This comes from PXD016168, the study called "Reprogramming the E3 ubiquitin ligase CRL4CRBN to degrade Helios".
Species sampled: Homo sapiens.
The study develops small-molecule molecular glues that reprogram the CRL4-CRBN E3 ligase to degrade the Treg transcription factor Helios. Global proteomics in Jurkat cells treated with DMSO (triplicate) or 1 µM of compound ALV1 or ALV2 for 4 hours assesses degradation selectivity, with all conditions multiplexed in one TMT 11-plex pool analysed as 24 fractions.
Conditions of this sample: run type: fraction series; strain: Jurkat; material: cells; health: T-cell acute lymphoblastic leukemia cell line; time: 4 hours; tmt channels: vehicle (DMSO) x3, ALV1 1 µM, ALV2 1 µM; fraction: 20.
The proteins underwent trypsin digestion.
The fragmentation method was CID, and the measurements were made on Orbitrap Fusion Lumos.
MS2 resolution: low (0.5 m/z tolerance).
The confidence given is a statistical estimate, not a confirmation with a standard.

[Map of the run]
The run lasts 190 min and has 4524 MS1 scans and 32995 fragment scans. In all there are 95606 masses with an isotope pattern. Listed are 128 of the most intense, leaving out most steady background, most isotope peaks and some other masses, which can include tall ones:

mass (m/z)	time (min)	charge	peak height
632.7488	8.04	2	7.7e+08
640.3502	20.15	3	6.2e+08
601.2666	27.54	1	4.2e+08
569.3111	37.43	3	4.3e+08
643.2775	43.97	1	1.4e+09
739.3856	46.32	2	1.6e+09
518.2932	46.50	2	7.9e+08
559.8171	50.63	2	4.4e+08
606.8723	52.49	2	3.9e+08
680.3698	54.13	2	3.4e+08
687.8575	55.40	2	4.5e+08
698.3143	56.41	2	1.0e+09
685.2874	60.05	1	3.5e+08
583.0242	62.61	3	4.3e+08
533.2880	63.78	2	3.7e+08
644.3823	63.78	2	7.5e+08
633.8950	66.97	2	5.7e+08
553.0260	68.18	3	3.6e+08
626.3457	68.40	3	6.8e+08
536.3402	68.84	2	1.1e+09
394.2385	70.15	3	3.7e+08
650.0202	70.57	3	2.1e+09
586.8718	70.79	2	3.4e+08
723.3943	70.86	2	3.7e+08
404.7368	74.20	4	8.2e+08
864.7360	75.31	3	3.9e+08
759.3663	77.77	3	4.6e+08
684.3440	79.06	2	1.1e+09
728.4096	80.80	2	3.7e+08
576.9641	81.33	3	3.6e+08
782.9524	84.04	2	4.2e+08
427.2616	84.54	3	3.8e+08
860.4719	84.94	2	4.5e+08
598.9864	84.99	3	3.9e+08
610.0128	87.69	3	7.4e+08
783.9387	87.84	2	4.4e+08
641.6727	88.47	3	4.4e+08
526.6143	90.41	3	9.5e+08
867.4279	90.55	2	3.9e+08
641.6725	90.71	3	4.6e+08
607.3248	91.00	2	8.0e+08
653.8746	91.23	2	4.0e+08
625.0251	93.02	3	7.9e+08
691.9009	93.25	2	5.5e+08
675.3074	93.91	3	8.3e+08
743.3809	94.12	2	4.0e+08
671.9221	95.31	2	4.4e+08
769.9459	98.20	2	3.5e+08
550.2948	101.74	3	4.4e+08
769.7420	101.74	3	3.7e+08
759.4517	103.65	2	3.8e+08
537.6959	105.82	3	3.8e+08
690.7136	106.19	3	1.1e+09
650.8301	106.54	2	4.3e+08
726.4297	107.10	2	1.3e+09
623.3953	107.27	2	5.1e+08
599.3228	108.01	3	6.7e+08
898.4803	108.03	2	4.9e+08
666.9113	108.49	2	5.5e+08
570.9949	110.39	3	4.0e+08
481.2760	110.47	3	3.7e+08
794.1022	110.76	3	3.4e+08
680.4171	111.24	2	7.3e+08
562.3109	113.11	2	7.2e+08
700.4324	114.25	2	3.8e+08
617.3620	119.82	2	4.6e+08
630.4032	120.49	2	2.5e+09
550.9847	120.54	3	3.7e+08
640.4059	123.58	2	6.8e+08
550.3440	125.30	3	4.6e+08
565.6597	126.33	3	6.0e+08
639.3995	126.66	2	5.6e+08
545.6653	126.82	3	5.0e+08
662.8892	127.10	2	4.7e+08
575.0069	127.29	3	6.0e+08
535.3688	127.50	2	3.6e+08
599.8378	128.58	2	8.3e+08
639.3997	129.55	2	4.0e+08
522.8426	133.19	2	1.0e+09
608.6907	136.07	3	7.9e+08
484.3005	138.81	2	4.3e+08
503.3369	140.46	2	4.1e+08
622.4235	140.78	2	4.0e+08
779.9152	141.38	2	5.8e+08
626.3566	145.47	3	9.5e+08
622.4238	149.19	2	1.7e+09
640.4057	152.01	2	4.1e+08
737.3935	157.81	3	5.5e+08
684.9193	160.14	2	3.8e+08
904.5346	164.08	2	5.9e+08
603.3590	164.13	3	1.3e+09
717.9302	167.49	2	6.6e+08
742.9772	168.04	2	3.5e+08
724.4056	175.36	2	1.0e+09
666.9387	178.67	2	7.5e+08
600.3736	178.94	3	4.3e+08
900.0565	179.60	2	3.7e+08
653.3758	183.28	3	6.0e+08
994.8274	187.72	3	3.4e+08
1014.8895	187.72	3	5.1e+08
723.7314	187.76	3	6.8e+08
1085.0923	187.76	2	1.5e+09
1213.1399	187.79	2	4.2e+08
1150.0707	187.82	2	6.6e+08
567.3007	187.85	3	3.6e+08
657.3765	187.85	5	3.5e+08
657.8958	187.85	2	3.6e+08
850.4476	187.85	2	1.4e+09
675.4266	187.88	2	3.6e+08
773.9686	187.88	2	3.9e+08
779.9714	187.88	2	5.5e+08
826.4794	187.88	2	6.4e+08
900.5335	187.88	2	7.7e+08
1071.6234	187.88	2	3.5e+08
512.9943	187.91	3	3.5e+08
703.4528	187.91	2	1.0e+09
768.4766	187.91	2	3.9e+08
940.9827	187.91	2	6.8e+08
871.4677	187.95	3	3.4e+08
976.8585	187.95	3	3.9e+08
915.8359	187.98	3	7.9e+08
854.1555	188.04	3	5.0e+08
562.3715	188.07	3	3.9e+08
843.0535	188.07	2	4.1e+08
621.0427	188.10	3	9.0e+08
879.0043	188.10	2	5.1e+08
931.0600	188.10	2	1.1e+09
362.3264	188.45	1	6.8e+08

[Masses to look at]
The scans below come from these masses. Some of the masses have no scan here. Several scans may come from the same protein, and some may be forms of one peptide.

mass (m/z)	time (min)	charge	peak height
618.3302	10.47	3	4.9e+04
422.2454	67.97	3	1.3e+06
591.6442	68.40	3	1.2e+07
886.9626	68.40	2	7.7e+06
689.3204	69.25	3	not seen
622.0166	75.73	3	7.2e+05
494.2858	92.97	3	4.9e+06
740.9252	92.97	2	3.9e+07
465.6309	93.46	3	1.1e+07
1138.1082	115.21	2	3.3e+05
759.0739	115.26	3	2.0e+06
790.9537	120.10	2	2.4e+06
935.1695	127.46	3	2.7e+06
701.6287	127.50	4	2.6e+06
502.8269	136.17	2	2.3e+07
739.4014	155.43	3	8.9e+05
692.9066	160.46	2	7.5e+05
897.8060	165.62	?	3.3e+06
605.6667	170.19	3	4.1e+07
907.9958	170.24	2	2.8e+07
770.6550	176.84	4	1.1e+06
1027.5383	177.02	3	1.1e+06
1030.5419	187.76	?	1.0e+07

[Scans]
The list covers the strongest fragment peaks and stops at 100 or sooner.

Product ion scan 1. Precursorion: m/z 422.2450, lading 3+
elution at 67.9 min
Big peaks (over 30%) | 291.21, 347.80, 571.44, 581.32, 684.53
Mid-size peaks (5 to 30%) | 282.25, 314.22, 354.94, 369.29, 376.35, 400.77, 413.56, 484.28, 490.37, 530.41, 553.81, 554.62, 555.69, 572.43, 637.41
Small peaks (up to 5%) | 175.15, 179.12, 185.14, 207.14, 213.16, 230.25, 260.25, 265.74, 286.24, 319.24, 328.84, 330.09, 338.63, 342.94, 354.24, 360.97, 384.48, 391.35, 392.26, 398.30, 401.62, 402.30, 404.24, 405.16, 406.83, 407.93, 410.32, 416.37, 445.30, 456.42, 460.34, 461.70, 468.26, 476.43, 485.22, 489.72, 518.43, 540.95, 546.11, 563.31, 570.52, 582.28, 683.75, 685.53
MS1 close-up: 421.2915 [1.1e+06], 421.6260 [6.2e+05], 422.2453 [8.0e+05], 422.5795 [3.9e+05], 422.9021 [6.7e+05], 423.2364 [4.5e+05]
Peak labels: 369.29 [y3 +GHR], 484.28 [y4 +D], 581.32 [y5 +P], 291.21 [y5^2], 347.80 [y6^2 +I], 571.44 [b3 +[TMT6plex]-ILD], 684.53 [b4 +I], 485.22 [y4 isotope], 572.43 [b3 isotope], 582.28 [y5 isotope], 685.53 [b4 isotope]
Likeliest peptide: [TMT6plex]-ILDIPDGHR (99%)
From: Protein FAM117A (FAM117A, Q9C073)

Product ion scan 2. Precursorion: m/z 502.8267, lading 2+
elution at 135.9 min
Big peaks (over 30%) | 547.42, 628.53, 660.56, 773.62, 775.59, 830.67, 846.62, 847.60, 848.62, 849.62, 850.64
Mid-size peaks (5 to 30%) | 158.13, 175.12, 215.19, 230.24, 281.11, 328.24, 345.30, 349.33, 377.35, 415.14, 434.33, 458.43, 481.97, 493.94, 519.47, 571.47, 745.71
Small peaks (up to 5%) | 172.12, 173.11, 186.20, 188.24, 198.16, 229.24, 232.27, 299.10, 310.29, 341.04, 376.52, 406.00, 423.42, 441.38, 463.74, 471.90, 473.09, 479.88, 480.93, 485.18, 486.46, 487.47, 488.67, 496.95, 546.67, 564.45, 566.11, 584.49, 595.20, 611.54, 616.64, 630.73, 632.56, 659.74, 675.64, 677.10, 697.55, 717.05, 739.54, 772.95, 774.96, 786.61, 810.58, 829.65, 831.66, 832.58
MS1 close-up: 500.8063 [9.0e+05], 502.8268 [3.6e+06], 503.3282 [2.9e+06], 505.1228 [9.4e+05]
Peak labels: 175.12 [y1 +R], 232.27 [y2 +G], 345.30 [y3 +I], 458.43 [y4 +L], 571.47 [y5 +I], 628.53 [y6 +G], 377.35 [b1 +[TMT6plex]-F], 434.33 [b2 +G], 547.42 [b3 +I], 660.56 [b4 +L], 773.62 [b5 +I], 830.67 [b6 +G], 158.13 [y1-NH3], 215.19 [y2-NH3], 328.24 [y3-NH3], 441.38 [y4-NH3], 349.33 [a1], 519.47 [a3], 632.56 [a4], 745.71 [a5], 493.94 [precursor-H2O^2], 831.66 [b6 isotope]
Likeliest peptide: [TMT6plex]-FGILIGR (99%)
From: Proline-, glutamic acid- and leucine-rich protein 1 (PELP1, Q8IZL8)

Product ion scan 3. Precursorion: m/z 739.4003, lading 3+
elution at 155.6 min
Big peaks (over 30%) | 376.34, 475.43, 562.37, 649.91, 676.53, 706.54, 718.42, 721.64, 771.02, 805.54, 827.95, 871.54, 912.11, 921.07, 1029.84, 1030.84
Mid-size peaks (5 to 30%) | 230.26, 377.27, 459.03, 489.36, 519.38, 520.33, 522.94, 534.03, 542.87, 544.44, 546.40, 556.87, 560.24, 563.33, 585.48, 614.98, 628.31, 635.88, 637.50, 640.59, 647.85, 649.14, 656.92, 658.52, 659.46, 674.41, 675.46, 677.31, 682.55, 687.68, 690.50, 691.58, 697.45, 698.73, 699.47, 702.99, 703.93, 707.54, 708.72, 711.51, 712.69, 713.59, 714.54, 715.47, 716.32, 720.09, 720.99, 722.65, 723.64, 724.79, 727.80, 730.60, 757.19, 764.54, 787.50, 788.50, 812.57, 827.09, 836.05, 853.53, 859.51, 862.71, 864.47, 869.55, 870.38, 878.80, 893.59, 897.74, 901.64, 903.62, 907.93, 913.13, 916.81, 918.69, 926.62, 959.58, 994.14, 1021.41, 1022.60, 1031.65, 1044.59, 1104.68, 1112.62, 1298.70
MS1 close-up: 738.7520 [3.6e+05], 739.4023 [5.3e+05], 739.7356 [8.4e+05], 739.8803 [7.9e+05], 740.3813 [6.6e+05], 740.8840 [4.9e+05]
Peak labels: 376.34 [y1 +K[TMT6plex]], 475.43 [y2 +V], 562.37 [y3 +S], 676.53 [y4 +N], 805.54 [y5 +Q[Deamidated]], 918.69 [y6 +L], 1104.68 [y8 +GE], 674.41 [y10^2 +GW], 702.99 [y11^2 +G], 628.31 [b3 +[TMT6plex]-HFN], 699.47 [b4 +A], 812.57 [b5 +L], 869.55 [b6 +G], 926.62 [b7 +G], 1112.62 [b8 +W], 556.87 [b8^2], 585.48 [b9^2 +G], 1298.70 [b10 +E], 649.91 [b10^2], 706.54 [b11^2 +L], 771.02 [b12^2 +Q[Deamidated]], 827.95 [b13^2 +N], 871.54 [b14^2 +S], 921.07 [b15^2 +V], 658.52 [y4-H2O], 659.46 [y4-NH3], 787.50 [y5-H2O], 788.50 [y5-NH3], 901.64 [y6-NH3], 697.45 [b11-H2O^2], 862.71 [b14-H2O^2], 912.11 [b15-H2O^2], 377.27 [y1 isotope], 563.33 [y3 isotope], 870.38 [b6 isotope]
Likeliest peptide: [TMT6plex]-HFNALGGWGELQ[Deamidated]NSVK[TMT6plex] (95%)
From: Leukotriene A-4 hydrolase (LTA4H, P09960)

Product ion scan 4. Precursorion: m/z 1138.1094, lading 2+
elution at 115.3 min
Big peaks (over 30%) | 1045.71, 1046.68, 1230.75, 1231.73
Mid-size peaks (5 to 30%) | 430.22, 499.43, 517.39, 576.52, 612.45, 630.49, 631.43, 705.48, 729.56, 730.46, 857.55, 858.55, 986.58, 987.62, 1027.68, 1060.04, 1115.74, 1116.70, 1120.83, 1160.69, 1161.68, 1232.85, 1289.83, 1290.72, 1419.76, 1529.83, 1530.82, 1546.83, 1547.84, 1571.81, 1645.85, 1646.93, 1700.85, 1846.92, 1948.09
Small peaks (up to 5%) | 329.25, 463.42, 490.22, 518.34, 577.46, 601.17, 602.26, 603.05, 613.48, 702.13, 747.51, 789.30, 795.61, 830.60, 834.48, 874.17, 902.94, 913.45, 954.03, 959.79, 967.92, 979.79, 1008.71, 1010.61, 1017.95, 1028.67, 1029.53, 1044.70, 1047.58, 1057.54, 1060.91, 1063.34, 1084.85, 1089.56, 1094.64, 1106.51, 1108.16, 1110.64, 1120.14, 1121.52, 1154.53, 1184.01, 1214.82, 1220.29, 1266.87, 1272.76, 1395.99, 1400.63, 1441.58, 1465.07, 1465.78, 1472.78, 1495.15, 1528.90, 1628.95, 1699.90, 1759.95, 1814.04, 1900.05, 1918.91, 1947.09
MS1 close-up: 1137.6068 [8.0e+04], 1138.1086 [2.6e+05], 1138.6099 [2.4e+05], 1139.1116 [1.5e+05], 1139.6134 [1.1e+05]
Peak labels: 463.42 [y2 +SK[TMT6plex]], 576.52 [y3 +L], 705.48 [y4 +E], 834.48 [y5 +E], 1045.71 [y7 +PN], 1160.69 [y8 +D], 1289.83 [y9 +E], 1546.83 [y11 +QE], 1645.85 [y12 +V], 1947.09 [y15 +TSI], 517.39 [b3 +[TMT6plex]-VTS], 630.49 [b4 +I], 729.56 [b5 +V], 857.55 [b6 +Q], 986.58 [b7 +E], 1115.74 [b8 +E], 1230.75 [b9 +D], 1699.90 [b13], 1900.05 [b15 +LS], 1027.68 [y7-H2O], 1272.76 [y9-NH3], 1528.90 [y11-H2O], 1529.83 [y11-NH3], 499.43 [b3-H2O], 612.45 [b4-H2O], 518.34 [b3 isotope], 577.46 [y3 isotope], 631.43 [b4 isotope], 730.46 [b5 isotope], 858.55 [b6 isotope], 987.62 [b7 isotope], 1046.68 [y7 isotope], 1116.70 [b8 isotope], 1290.72 [y9 isotope]
Likeliest peptide: [TMT6plex]-VTSIVQEEDPNEELSK[TMT6plex] (99%)
From: Centrosomal protein of 152 kDa (CEP152, O94986)

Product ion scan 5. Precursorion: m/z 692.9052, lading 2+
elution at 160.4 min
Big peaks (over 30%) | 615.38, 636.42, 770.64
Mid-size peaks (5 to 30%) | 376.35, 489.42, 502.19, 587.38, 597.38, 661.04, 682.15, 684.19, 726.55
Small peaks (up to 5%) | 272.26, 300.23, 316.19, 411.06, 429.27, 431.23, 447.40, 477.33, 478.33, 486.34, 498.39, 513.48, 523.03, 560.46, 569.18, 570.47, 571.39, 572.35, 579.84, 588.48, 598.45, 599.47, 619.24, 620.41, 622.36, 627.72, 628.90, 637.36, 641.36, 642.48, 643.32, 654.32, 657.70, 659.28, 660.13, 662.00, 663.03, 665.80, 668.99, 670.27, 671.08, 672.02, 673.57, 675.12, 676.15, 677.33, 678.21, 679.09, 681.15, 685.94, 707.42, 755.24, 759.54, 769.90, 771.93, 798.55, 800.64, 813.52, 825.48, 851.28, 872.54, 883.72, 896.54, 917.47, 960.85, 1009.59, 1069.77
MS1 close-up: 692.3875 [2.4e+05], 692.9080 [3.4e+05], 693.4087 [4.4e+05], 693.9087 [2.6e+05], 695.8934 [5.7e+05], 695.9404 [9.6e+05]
Peak labels: 376.35 [y1 +K[TMT6plex]], 489.42 [y2 +L], 560.46 [y3 +A], 770.64 [y5 +PL], 883.72 [y6 +I], 1069.77 [y8 +DA], 316.19 [b2 +WE], 431.23 [b3 +D], 502.19 [b4 +A], 615.38 [b5 +I], 825.48 [b7 +PL], 896.54 [b8 +A], 1009.59 [b9 +L], 597.38 [b5-H2O], 587.38 [a5], 598.45 [b5-H2O isotope]
Likeliest peptide: WEDAIPLALK[TMT6plex] (99%)
From: Leukotriene A-4 hydrolase (LTA4H, P09960)

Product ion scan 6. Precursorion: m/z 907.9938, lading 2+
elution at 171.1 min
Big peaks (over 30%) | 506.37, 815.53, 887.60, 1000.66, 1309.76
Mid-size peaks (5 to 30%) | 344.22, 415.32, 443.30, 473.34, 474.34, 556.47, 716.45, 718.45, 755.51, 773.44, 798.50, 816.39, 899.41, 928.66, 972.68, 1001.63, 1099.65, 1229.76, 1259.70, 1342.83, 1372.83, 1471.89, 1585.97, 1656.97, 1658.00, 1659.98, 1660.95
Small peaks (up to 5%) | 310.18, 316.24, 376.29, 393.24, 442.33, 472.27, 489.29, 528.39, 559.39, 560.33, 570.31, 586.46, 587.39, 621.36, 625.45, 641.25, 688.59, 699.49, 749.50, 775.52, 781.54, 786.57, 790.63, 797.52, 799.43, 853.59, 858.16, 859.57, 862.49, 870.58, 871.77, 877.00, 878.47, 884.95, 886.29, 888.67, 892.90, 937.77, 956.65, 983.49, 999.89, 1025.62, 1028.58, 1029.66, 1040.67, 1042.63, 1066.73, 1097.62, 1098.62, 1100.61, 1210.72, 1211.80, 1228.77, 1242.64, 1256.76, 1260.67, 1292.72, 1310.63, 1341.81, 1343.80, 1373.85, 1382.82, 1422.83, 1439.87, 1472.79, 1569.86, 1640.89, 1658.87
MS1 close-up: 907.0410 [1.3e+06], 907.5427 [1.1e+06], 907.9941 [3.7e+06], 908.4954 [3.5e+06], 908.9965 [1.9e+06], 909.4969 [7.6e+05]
Peak labels: 506.37 [y4], 621.36 [y5 +D], 718.45 [y6 +P], 815.53 [y7 +P], 928.66 [y8 +I], 1042.63 [y9 +N], 1099.65 [y10 +G], 1259.70 [y11 +C[Carbamidomethyl]], 1372.83 [y12 +L], 1471.89 [y13 +V], 344.22 [b1 +[TMT6plex]-N], 443.30 [b2 +V], 556.47 [b3 +L], 716.45 [b4 +C[Carbamidomethyl]], 773.44 [b5 +G], 887.60 [b6 +N], 1000.66 [b7 +I], 1097.62 [b8 +P], 1309.76 [b10 +PD], 1422.83 [b11 +L], 1569.86 [b12 +F], 1640.89 [b13 +A], 376.29 [y3-NH3], 489.29 [y4-NH3], 797.52 [y7-H2O], 798.50 [y7-NH3], 1242.64 [y11-NH3], 699.49 [b4-NH3], 755.51 [b5-H2O], 1292.72 [b10-NH3], 316.24 [a1], 415.32 [a2], 688.59 [a4], 859.57 [a6], 972.68 [a7], 799.43 [y7-NH3 isotope], 816.39 [y7 isotope], 888.67 [b6 isotope], 1001.63 [b7 isotope], 1098.62 [b8 isotope], 1100.61 [y10 isotope], 1260.67 [y11 isotope], 1310.63 [b10 isotope], 1373.85 [y12 isotope], 1472.79 [y13 isotope]
Likeliest peptide: [TMT6plex]-NVLC[Carbamidomethyl]GNIPPDLFAR (99%)
From: Transcription elongation factor A protein 1 (TCEA1, P23193)

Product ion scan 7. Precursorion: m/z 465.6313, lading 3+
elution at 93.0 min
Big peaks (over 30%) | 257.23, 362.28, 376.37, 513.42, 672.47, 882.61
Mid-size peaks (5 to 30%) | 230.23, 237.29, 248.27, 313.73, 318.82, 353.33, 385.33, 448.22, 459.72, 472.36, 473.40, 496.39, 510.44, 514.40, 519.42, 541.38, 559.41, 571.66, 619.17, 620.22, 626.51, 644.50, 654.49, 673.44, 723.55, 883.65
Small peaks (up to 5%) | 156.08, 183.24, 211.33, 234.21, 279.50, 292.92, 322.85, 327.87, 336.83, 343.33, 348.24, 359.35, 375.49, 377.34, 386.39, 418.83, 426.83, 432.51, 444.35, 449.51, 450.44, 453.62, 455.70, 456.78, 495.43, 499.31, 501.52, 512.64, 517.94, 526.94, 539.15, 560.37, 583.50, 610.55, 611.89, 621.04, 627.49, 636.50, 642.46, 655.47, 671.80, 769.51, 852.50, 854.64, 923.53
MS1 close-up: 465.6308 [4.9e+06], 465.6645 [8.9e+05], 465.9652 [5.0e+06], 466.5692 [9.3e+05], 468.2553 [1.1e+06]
Peak labels: 376.37 [y1 +K[TMT6plex]], 513.42 [y2 +H], 257.23 [y2^2], 626.51 [y3 +L], 723.55 [y4 +P], 362.28 [y4^2], 923.53 [y6 +SL], 472.36 [b2 +[TMT6plex]-LE], 559.41 [b3 +S], 672.47 [b4 +L], 336.83 [b4^2], 769.51 [b5 +P], 385.33 [b5^2], 882.61 [b6 +L], 510.44 [b7^2 +H], 496.39 [y2-NH3], 541.38 [b3-H2O], 654.49 [b4-H2O], 459.72 [precursor-H2O^3], 377.34 [y1 isotope], 514.40 [y2 isotope], 560.37 [b3 isotope], 627.49 [y3 isotope], 655.47 [b4-H2O isotope], 673.44 [b4 isotope], 883.65 [b6 isotope]
Likeliest peptide: [TMT6plex]-LESLPLHK[TMT6plex] (99%)
From: Lysine-specific demethylase 2A (KDM2A, Q9Y2K7)

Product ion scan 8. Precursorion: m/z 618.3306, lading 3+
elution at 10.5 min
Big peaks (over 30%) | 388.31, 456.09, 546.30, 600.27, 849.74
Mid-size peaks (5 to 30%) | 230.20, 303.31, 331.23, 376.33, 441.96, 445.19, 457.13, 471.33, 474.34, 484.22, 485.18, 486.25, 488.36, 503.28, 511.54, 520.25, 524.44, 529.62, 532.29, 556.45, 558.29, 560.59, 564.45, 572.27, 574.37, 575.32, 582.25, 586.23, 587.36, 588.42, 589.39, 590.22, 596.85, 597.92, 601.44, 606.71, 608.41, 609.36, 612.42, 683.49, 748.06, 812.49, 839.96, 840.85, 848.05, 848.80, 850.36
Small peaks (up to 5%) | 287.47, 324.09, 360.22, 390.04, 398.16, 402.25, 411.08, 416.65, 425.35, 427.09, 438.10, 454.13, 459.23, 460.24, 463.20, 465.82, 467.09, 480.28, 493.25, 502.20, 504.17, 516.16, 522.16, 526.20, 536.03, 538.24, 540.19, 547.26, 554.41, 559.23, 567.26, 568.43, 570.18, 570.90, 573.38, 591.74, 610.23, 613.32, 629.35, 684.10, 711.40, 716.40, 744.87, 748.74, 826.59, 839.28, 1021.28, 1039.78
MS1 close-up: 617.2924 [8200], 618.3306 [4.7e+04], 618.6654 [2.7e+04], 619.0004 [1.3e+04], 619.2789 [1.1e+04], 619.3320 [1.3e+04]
Peak labels: 376.33 [y1 +K[TMT6plex]], 532.29 [y2 +R], 546.30 [y8^2], 589.39 [y9^2 +S], 683.49 [y11^2 +ST], 456.09 [y11^3], 748.06 [y12^2 +E], 488.36 [b2 +[TMT6plex]-EE], 850.36 [b6], 445.19 [b7-H2O^2], 331.23 [a1], 612.42 [precursor-H2O^3]
Likeliest peptide: [TMT6plex]-EESTSSGNVSNRK[TMT6plex] (99%)
From: Transcription elongation factor A protein 1 (TCEA1, P23193)

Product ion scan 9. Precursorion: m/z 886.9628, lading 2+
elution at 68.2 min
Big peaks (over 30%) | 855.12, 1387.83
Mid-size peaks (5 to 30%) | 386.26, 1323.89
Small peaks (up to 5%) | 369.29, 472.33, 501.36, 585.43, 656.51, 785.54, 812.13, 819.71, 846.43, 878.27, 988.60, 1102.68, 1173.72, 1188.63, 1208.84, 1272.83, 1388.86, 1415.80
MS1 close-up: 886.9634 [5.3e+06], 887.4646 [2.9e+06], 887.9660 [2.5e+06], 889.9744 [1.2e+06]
Peak labels: 386.26 [y3 +PNR], 501.36 [y4 +D], 472.33 [b2 +[TMT6plex]-QN], 585.43 [b3 +L], 656.51 [b4 +A], 785.54 [b5 +E], 1102.68 [b8 +M[Oxidation]GL], 1173.72 [b9 +A], 1272.83 [b10 +V], 1387.83 [b11 +D], 878.27 [precursor-H2O^2], 1388.86 [b11 isotope]
Likeliest peptide: [TMT6plex]-QNLAEM[Oxidation]GLAVDPNR (99%)
From: Nucleolar protein 16 (NOP16, Q9Y3C1)

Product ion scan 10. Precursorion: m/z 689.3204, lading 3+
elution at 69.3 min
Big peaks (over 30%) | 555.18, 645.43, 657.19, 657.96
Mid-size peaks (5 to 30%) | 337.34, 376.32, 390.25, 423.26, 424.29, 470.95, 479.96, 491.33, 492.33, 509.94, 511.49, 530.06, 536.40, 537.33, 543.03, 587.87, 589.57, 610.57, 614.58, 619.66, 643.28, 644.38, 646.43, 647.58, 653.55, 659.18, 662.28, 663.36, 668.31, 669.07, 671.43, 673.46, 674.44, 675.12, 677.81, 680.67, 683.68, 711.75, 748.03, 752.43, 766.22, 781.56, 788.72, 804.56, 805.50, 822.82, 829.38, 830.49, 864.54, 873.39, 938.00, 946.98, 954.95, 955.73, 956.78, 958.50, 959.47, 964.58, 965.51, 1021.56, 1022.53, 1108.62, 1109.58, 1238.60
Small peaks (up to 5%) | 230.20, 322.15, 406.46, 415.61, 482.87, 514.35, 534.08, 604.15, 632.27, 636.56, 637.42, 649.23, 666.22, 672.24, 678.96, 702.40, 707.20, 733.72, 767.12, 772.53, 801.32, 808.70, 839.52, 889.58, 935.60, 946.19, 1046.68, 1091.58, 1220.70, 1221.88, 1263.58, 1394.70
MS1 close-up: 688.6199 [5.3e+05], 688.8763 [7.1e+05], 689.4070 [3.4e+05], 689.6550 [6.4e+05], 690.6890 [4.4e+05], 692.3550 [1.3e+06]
Peak labels: 423.26 [y3 +TFR], 536.40 [y4 +I], 673.46 [y5 +H], 804.56 [y6 +M], 964.58 [y7 +C[Carbamidomethyl]], 1021.56 [y8 +G], 511.49 [y8^2], 1108.62 [y9 +S], 555.18 [y9^2], 788.72 [y14^2], 390.25 [b1 +[TMT6plex]-C[Carbamidomethyl]], 491.33 [b2 +T], 645.43 [b4 +PG], 829.38 [b6 +PS], 958.50 [b7 +E], 766.22 [b12^2], 822.82 [b13^2 +I], 1091.58 [y9-NH3], 683.68 [precursor-H2O^3], 424.29 [y3 isotope], 492.33 [b2 isotope], 537.33 [y4 isotope], 646.43 [b4 isotope], 959.47 [b7 isotope], 965.51 [y7 isotope]
Likeliest peptide: [TMT6plex]-C[Carbamidomethyl]TPGPSESGC[Carbamidomethyl]MHITFR (99%)
From: Centrosomal protein of 152 kDa (CEP152, O94986)

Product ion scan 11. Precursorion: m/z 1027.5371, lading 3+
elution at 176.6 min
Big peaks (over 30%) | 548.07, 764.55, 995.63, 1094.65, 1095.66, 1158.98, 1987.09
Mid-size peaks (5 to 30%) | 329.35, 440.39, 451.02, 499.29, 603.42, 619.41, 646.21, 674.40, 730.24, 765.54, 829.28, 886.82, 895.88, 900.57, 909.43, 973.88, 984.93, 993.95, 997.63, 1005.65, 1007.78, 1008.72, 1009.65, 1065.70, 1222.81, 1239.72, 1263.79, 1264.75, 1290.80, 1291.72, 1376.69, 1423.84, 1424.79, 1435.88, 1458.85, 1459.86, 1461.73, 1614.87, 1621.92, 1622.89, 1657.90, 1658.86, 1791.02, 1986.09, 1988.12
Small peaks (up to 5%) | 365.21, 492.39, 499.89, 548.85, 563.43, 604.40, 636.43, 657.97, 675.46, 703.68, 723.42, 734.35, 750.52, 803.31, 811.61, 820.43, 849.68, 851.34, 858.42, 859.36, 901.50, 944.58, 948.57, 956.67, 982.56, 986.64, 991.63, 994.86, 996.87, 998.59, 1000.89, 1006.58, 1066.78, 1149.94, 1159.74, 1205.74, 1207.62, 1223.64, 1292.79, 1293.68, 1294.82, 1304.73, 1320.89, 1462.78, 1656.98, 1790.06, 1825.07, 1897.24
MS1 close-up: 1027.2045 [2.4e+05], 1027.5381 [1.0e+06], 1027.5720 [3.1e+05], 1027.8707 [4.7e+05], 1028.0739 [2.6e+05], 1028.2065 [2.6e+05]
Peak labels: 603.42 [y5], 674.40 [y6 +A], 900.57 [y8 +PE], 997.63 [y9 +P], 499.29 [y9^2], 1094.65 [y10 +P], 548.07 [y10^2], 1290.80 [y12 +PV], 1458.85 [y14 +PA], 730.24 [y14^2], 1656.98 [y16 +PT], 829.28 [y16^2], 909.43 [y17^2 +C[Carbamidomethyl]], 1158.98 [y22^2], 1222.81 [y23^2 +Q], 329.35 [b1 +[TMT6plex]-V], 636.43 [b4 +PPL], 764.55 [b5 +Q], 1008.72 [b7 +PM[Oxidation]], 1065.70 [b8 +G], 1263.79 [b10 +PT], 1423.84 [b11 +C[Carbamidomethyl]], 1621.92 [b13 +PT], 811.61 [b13^2], 1790.06 [b15 +PA], 895.88 [b15^2], 1986.09 [b17 +PV], 993.95 [b17^2], 991.63 [b7-NH3], 604.40 [y5 isotope], 675.46 [y6 isotope], 765.54 [b5 isotope], 901.50 [y8 isotope], 998.59 [y9 isotope], 1066.78 [b8 isotope], 1095.66 [y10 isotope], 1264.75 [b10 isotope], 1291.72 [y12 isotope], 1424.79 [b11 isotope], 1622.89 [b13 isotope]
Likeliest peptide: [TMT6plex]-VPPLQPM[Oxidation]GPTC[Carbamidomethyl]PTPAPVPPPEAPSPFR isolated at M+1 (65%) or [TMT6plex]-VPPLQ[Deamidated]PM[Oxidation]GPTC[Carbamidomethyl]PTPAPVPPPEAPSPFR (30%)
Deamidation and a 13C precursor both add about 1 Da.
From: Proline-, glutamic acid- and leucine-rich protein 1 (PELP1, Q8IZL8)

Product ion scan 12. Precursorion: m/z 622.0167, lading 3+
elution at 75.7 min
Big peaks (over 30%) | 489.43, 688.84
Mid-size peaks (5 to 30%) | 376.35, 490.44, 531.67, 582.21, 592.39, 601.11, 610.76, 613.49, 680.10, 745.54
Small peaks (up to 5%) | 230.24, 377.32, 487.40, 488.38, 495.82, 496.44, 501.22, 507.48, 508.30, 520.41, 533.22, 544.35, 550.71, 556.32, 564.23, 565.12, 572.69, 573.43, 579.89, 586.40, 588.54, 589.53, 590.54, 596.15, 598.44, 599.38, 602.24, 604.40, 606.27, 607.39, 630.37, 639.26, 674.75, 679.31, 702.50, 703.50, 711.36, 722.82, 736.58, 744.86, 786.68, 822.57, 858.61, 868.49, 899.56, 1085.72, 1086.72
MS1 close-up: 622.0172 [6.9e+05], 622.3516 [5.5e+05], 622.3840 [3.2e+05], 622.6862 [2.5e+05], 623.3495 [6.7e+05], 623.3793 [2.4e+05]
Peak labels: 376.35 [y1 +K[TMT6plex]], 489.43 [y2 +I], 588.54 [y3 +V], 495.82 [b6^2], 531.67 [b7^2 +A], 688.84 [b10^2 +TNV], 606.27 [a3], 377.32 [y1 isotope], 490.44 [y2 isotope], 589.53 [y3 isotope]
Likeliest peptide: [TMT6plex]-QEFNNQATNVIK[TMT6plex] (90%)
From: Centrosomal protein of 152 kDa (CEP152, O94986)

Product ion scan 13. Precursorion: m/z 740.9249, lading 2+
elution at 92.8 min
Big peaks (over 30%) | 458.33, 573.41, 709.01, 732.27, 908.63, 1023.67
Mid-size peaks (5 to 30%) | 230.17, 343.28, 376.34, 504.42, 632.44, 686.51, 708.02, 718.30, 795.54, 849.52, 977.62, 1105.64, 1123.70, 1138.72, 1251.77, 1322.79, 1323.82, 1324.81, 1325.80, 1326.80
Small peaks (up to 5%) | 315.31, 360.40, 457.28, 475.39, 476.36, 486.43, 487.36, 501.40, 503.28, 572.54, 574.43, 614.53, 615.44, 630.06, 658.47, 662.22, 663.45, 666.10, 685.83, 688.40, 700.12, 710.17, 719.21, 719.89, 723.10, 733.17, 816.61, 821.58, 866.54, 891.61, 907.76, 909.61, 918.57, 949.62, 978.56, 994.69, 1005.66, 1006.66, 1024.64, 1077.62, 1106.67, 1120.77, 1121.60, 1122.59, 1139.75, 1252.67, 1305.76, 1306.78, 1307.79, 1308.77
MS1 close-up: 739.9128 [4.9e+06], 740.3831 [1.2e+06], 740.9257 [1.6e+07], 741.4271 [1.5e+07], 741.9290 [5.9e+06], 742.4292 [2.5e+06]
Peak labels: 376.34 [y1 +K[TMT6plex]], 504.42 [y2 +Q], 632.44 [y3 +Q], 795.54 [y4 +Y], 908.63 [y5 +L], 1023.67 [y6 +D], 1138.72 [y7 +D], 343.28 [b1 +[TMT6plex]-L], 458.33 [b2 +D], 573.41 [b3 +D], 686.51 [b4 +L], 849.52 [b5 +Y], 977.62 [b6 +Q], 1105.64 [b7 +Q], 487.36 [y2-NH3], 614.53 [y3-H2O], 615.44 [y3-NH3], 891.61 [y5-NH3], 1005.66 [y6-H2O], 315.31 [a1], 821.58 [a5], 949.62 [a6], 1077.62 [a7], 732.27 [precursor-H2O^2], 574.43 [b3 isotope], 909.61 [y5 isotope], 978.56 [b6 isotope], 1024.64 [y6 isotope], 1106.67 [b7 isotope], 1139.75 [y7 isotope]
Likeliest peptide: [TMT6plex]-LDDLYQQK[TMT6plex] (99%)
From: Kinetochore protein NDC80 homolog (NDC80, O14777)

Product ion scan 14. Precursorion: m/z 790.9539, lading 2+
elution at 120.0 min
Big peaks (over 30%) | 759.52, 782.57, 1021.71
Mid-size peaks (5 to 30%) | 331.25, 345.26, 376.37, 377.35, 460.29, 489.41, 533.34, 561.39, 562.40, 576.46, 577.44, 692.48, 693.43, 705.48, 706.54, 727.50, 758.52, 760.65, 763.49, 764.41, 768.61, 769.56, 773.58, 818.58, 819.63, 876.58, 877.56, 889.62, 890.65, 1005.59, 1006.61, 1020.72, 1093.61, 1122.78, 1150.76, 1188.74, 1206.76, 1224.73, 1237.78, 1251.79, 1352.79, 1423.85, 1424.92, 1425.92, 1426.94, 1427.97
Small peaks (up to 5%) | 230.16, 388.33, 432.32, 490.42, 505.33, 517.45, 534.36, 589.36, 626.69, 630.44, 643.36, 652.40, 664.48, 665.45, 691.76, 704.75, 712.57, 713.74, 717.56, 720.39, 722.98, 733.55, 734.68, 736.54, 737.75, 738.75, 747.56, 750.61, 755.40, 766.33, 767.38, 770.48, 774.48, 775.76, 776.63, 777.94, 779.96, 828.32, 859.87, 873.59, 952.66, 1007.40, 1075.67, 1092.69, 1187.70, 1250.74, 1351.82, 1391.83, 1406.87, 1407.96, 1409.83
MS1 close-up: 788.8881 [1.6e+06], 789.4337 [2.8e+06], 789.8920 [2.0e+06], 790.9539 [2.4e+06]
Peak labels: 376.37 [y1 +K[TMT6plex]], 489.41 [y2 +L], 576.46 [y3 +S], 705.48 [y4 +E], 818.58 [y5 +L], 889.62 [y6 +A], 1020.72 [y7 +M], 1250.74 [y9 +TE], 331.25 [b1 +[TMT6plex]-T], 432.32 [b2 +T], 561.39 [b3 +E], 692.48 [b4 +M], 763.49 [b5 +A], 876.58 [b6 +L], 1005.59 [b7 +E], 1092.69 [b8 +S], 1187.70 [b9-H2O], 533.34 [a3], 664.48 [a4], 377.35 [y1 isotope], 562.40 [b3 isotope]
Likeliest peptide: [TMT6plex]-TTEMALESLK[TMT6plex] (99%)
From: Centrosomal protein of 152 kDa (CEP152, O94986)

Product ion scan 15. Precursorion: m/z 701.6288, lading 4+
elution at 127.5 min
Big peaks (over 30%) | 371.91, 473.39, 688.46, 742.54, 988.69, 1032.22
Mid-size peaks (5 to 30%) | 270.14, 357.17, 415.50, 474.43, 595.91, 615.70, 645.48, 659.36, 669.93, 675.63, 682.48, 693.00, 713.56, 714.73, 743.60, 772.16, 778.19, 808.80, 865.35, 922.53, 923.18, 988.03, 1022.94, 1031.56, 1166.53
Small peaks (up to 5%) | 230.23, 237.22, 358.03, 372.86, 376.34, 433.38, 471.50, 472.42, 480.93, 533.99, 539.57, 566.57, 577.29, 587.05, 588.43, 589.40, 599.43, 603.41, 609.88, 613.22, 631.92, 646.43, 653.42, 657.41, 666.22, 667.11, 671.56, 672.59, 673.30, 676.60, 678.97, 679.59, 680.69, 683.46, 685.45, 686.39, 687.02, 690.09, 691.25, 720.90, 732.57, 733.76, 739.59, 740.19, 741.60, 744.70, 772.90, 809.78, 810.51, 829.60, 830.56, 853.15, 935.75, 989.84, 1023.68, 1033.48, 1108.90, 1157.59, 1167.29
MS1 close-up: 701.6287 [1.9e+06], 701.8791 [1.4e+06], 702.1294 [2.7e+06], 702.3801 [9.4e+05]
Peak labels: 376.34 [y1 +K[TMT6plex]], 473.39 [y2 +P], 237.22 [y2^2], 588.43 [y3 +D], 645.48 [y4 +G], 742.54 [y5 +P], 371.91 [y5^2], 829.60 [y6 +S], 415.50 [y6^2], 713.56 [b4], 810.51 [b5 +P], 808.80 [b10^2], 865.35 [b11^2 +L], 922.53 [b12^2 +D], 988.03 [b13^2 +M], 1031.56 [b14^2 +S], 474.43 [y2 isotope], 589.40 [y3 isotope], 646.43 [y4 isotope], 743.60 [y5 isotope], 830.56 [y6 isotope]
Likeliest peptide: [TMT6plex]-LQQNPGK[TMT6plex]FDELDMSPGDPK[TMT6plex] (99%)
From: TBC1 domain family member 10A (TBC1D10A, Q9BXI6)

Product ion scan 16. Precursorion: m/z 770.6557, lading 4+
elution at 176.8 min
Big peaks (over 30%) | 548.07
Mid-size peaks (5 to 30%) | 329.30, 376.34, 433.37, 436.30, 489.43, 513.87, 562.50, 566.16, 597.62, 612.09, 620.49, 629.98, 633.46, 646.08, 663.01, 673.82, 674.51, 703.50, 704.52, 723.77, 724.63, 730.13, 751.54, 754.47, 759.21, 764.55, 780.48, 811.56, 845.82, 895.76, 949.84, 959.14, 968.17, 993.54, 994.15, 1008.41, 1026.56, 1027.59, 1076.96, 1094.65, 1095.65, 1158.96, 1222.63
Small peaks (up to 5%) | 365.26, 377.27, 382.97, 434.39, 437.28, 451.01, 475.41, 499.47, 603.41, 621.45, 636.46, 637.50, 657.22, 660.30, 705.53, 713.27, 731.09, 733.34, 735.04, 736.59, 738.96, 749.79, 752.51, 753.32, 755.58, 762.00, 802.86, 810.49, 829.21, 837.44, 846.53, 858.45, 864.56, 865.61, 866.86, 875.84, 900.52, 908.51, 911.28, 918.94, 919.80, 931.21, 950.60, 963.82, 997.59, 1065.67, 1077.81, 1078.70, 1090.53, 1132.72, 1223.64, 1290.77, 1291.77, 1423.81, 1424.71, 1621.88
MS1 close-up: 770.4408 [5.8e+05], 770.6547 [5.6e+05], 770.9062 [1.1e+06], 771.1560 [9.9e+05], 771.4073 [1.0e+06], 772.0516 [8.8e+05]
Peak labels: 603.41 [y5], 674.51 [y6 +A], 900.52 [y8 +PE], 997.59 [y9 +P], 1094.65 [y10 +P], 548.07 [y10^2], 1290.77 [y12 +PV], 646.08 [y12^2], 730.13 [y14^2 +PA], 780.48 [y15^2 +T], 829.21 [y16^2 +P], 1158.96 [y22^2], 1222.63 [y23^2 +Q], 329.30 [b1 +[TMT6plex]-V], 636.46 [b4 +PPL], 764.55 [b5 +Q], 1065.67 [b8 +PM[Oxidation]G], 1423.81 [b11 +PTC[Carbamidomethyl]], 1621.88 [b13 +PT], 895.76 [b15^2 +PA], 1095.65 [y10 isotope], 1424.71 [b11 isotope]
Likeliest peptide: [TMT6plex]-VPPLQPM[Oxidation]GPTC[Carbamidomethyl]PTPAPVPPPEAPSPFR (99%)
From: Proline-, glutamic acid- and leucine-rich protein 1 (PELP1, Q8IZL8)

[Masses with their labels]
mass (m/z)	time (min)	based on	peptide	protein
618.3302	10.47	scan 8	[TMT6plex]-EESTSSGNVSNRK[TMT6plex]	TCEA1
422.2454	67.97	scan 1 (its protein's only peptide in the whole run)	[TMT6plex]-ILDIPDGHR	FAM117A (rests on one peptide)
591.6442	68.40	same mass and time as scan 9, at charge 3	[TMT6plex]-QNLAEM[Oxidation]GLAVDPNR	NOP16
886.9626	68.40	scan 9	[TMT6plex]-QNLAEM[Oxidation]GLAVDPNR	NOP16
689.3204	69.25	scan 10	[TMT6plex]-C[Carbamidomethyl]TPGPSESGC[Carbamidomethyl]MHITFR	CEP152
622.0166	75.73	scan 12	[TMT6plex]-QEFNNQATNVIK[TMT6plex]	CEP152
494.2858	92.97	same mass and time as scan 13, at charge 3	[TMT6plex]-LDDLYQQK[TMT6plex]	NDC80
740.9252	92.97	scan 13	[TMT6plex]-LDDLYQQK[TMT6plex]	NDC80
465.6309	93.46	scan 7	[TMT6plex]-LESLPLHK[TMT6plex]	KDM2A
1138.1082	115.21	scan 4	[TMT6plex]-VTSIVQEEDPNEELSK[TMT6plex]	CEP152
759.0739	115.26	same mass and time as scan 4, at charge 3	[TMT6plex]-VTSIVQEEDPNEELSK[TMT6plex]	CEP152
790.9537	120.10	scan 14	[TMT6plex]-TTEMALESLK[TMT6plex]	CEP152
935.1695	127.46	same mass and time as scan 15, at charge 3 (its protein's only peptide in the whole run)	[TMT6plex]-LQQNPGK[TMT6plex]FDELDMSPGDPK[TMT6plex]	TBC1D10A (rests on one peptide)
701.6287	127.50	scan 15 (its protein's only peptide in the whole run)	[TMT6plex]-LQQNPGK[TMT6plex]FDELDMSPGDPK[TMT6plex]	TBC1D10A (rests on one peptide)
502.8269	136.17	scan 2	[TMT6plex]-FGILIGR	PELP1
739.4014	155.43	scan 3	[TMT6plex]-HFNALGGWGELQ[Deamidated]NSVK[TMT6plex]	LTA4H
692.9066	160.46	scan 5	WEDAIPLALK[TMT6plex]	LTA4H
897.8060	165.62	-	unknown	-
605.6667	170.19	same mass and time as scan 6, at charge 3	[TMT6plex]-NVLC[Carbamidomethyl]GNIPPDLFAR	TCEA1
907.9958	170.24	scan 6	[TMT6plex]-NVLC[Carbamidomethyl]GNIPPDLFAR	TCEA1
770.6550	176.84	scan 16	[TMT6plex]-VPPLQPM[Oxidation]GPTC[Carbamidomethyl]PTPAPVPPPEAPSPFR	PELP1
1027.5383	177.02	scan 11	[TMT6plex]-VPPLQPM[Oxidation]GPTC[Carbamidomethyl]PTPAPVPPPEAPSPFR isolated at M+1 (uncertain)	PELP1
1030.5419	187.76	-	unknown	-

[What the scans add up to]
- Scans 2, 11 and 16: 2 peptides of Proline-, glutamic acid- and leucine-rich protein 1 (PELP1, Q8IZL8). These scans cover residues 394-400 and 635-661 of its 1130 residues.
- Scans 3 and 5: 2 peptides of Leukotriene A-4 hydrolase (LTA4H, P09960). These scans cover residues 340-355 and 548-557 of its 611 residues.
- Scans 4, 10, 12 and 14: 4 peptides of Centrosomal protein of 152 kDa (CEP152, O94986). These scans cover residues 159-170, 331-340, 524-539 and 1510-1525 of its 1710 residues.
- Scans 6 and 8: 2 peptides of Transcription elongation factor A protein 1 (TCEA1, P23193). These scans cover residues 105-117 and 209-222 of its 301 residues.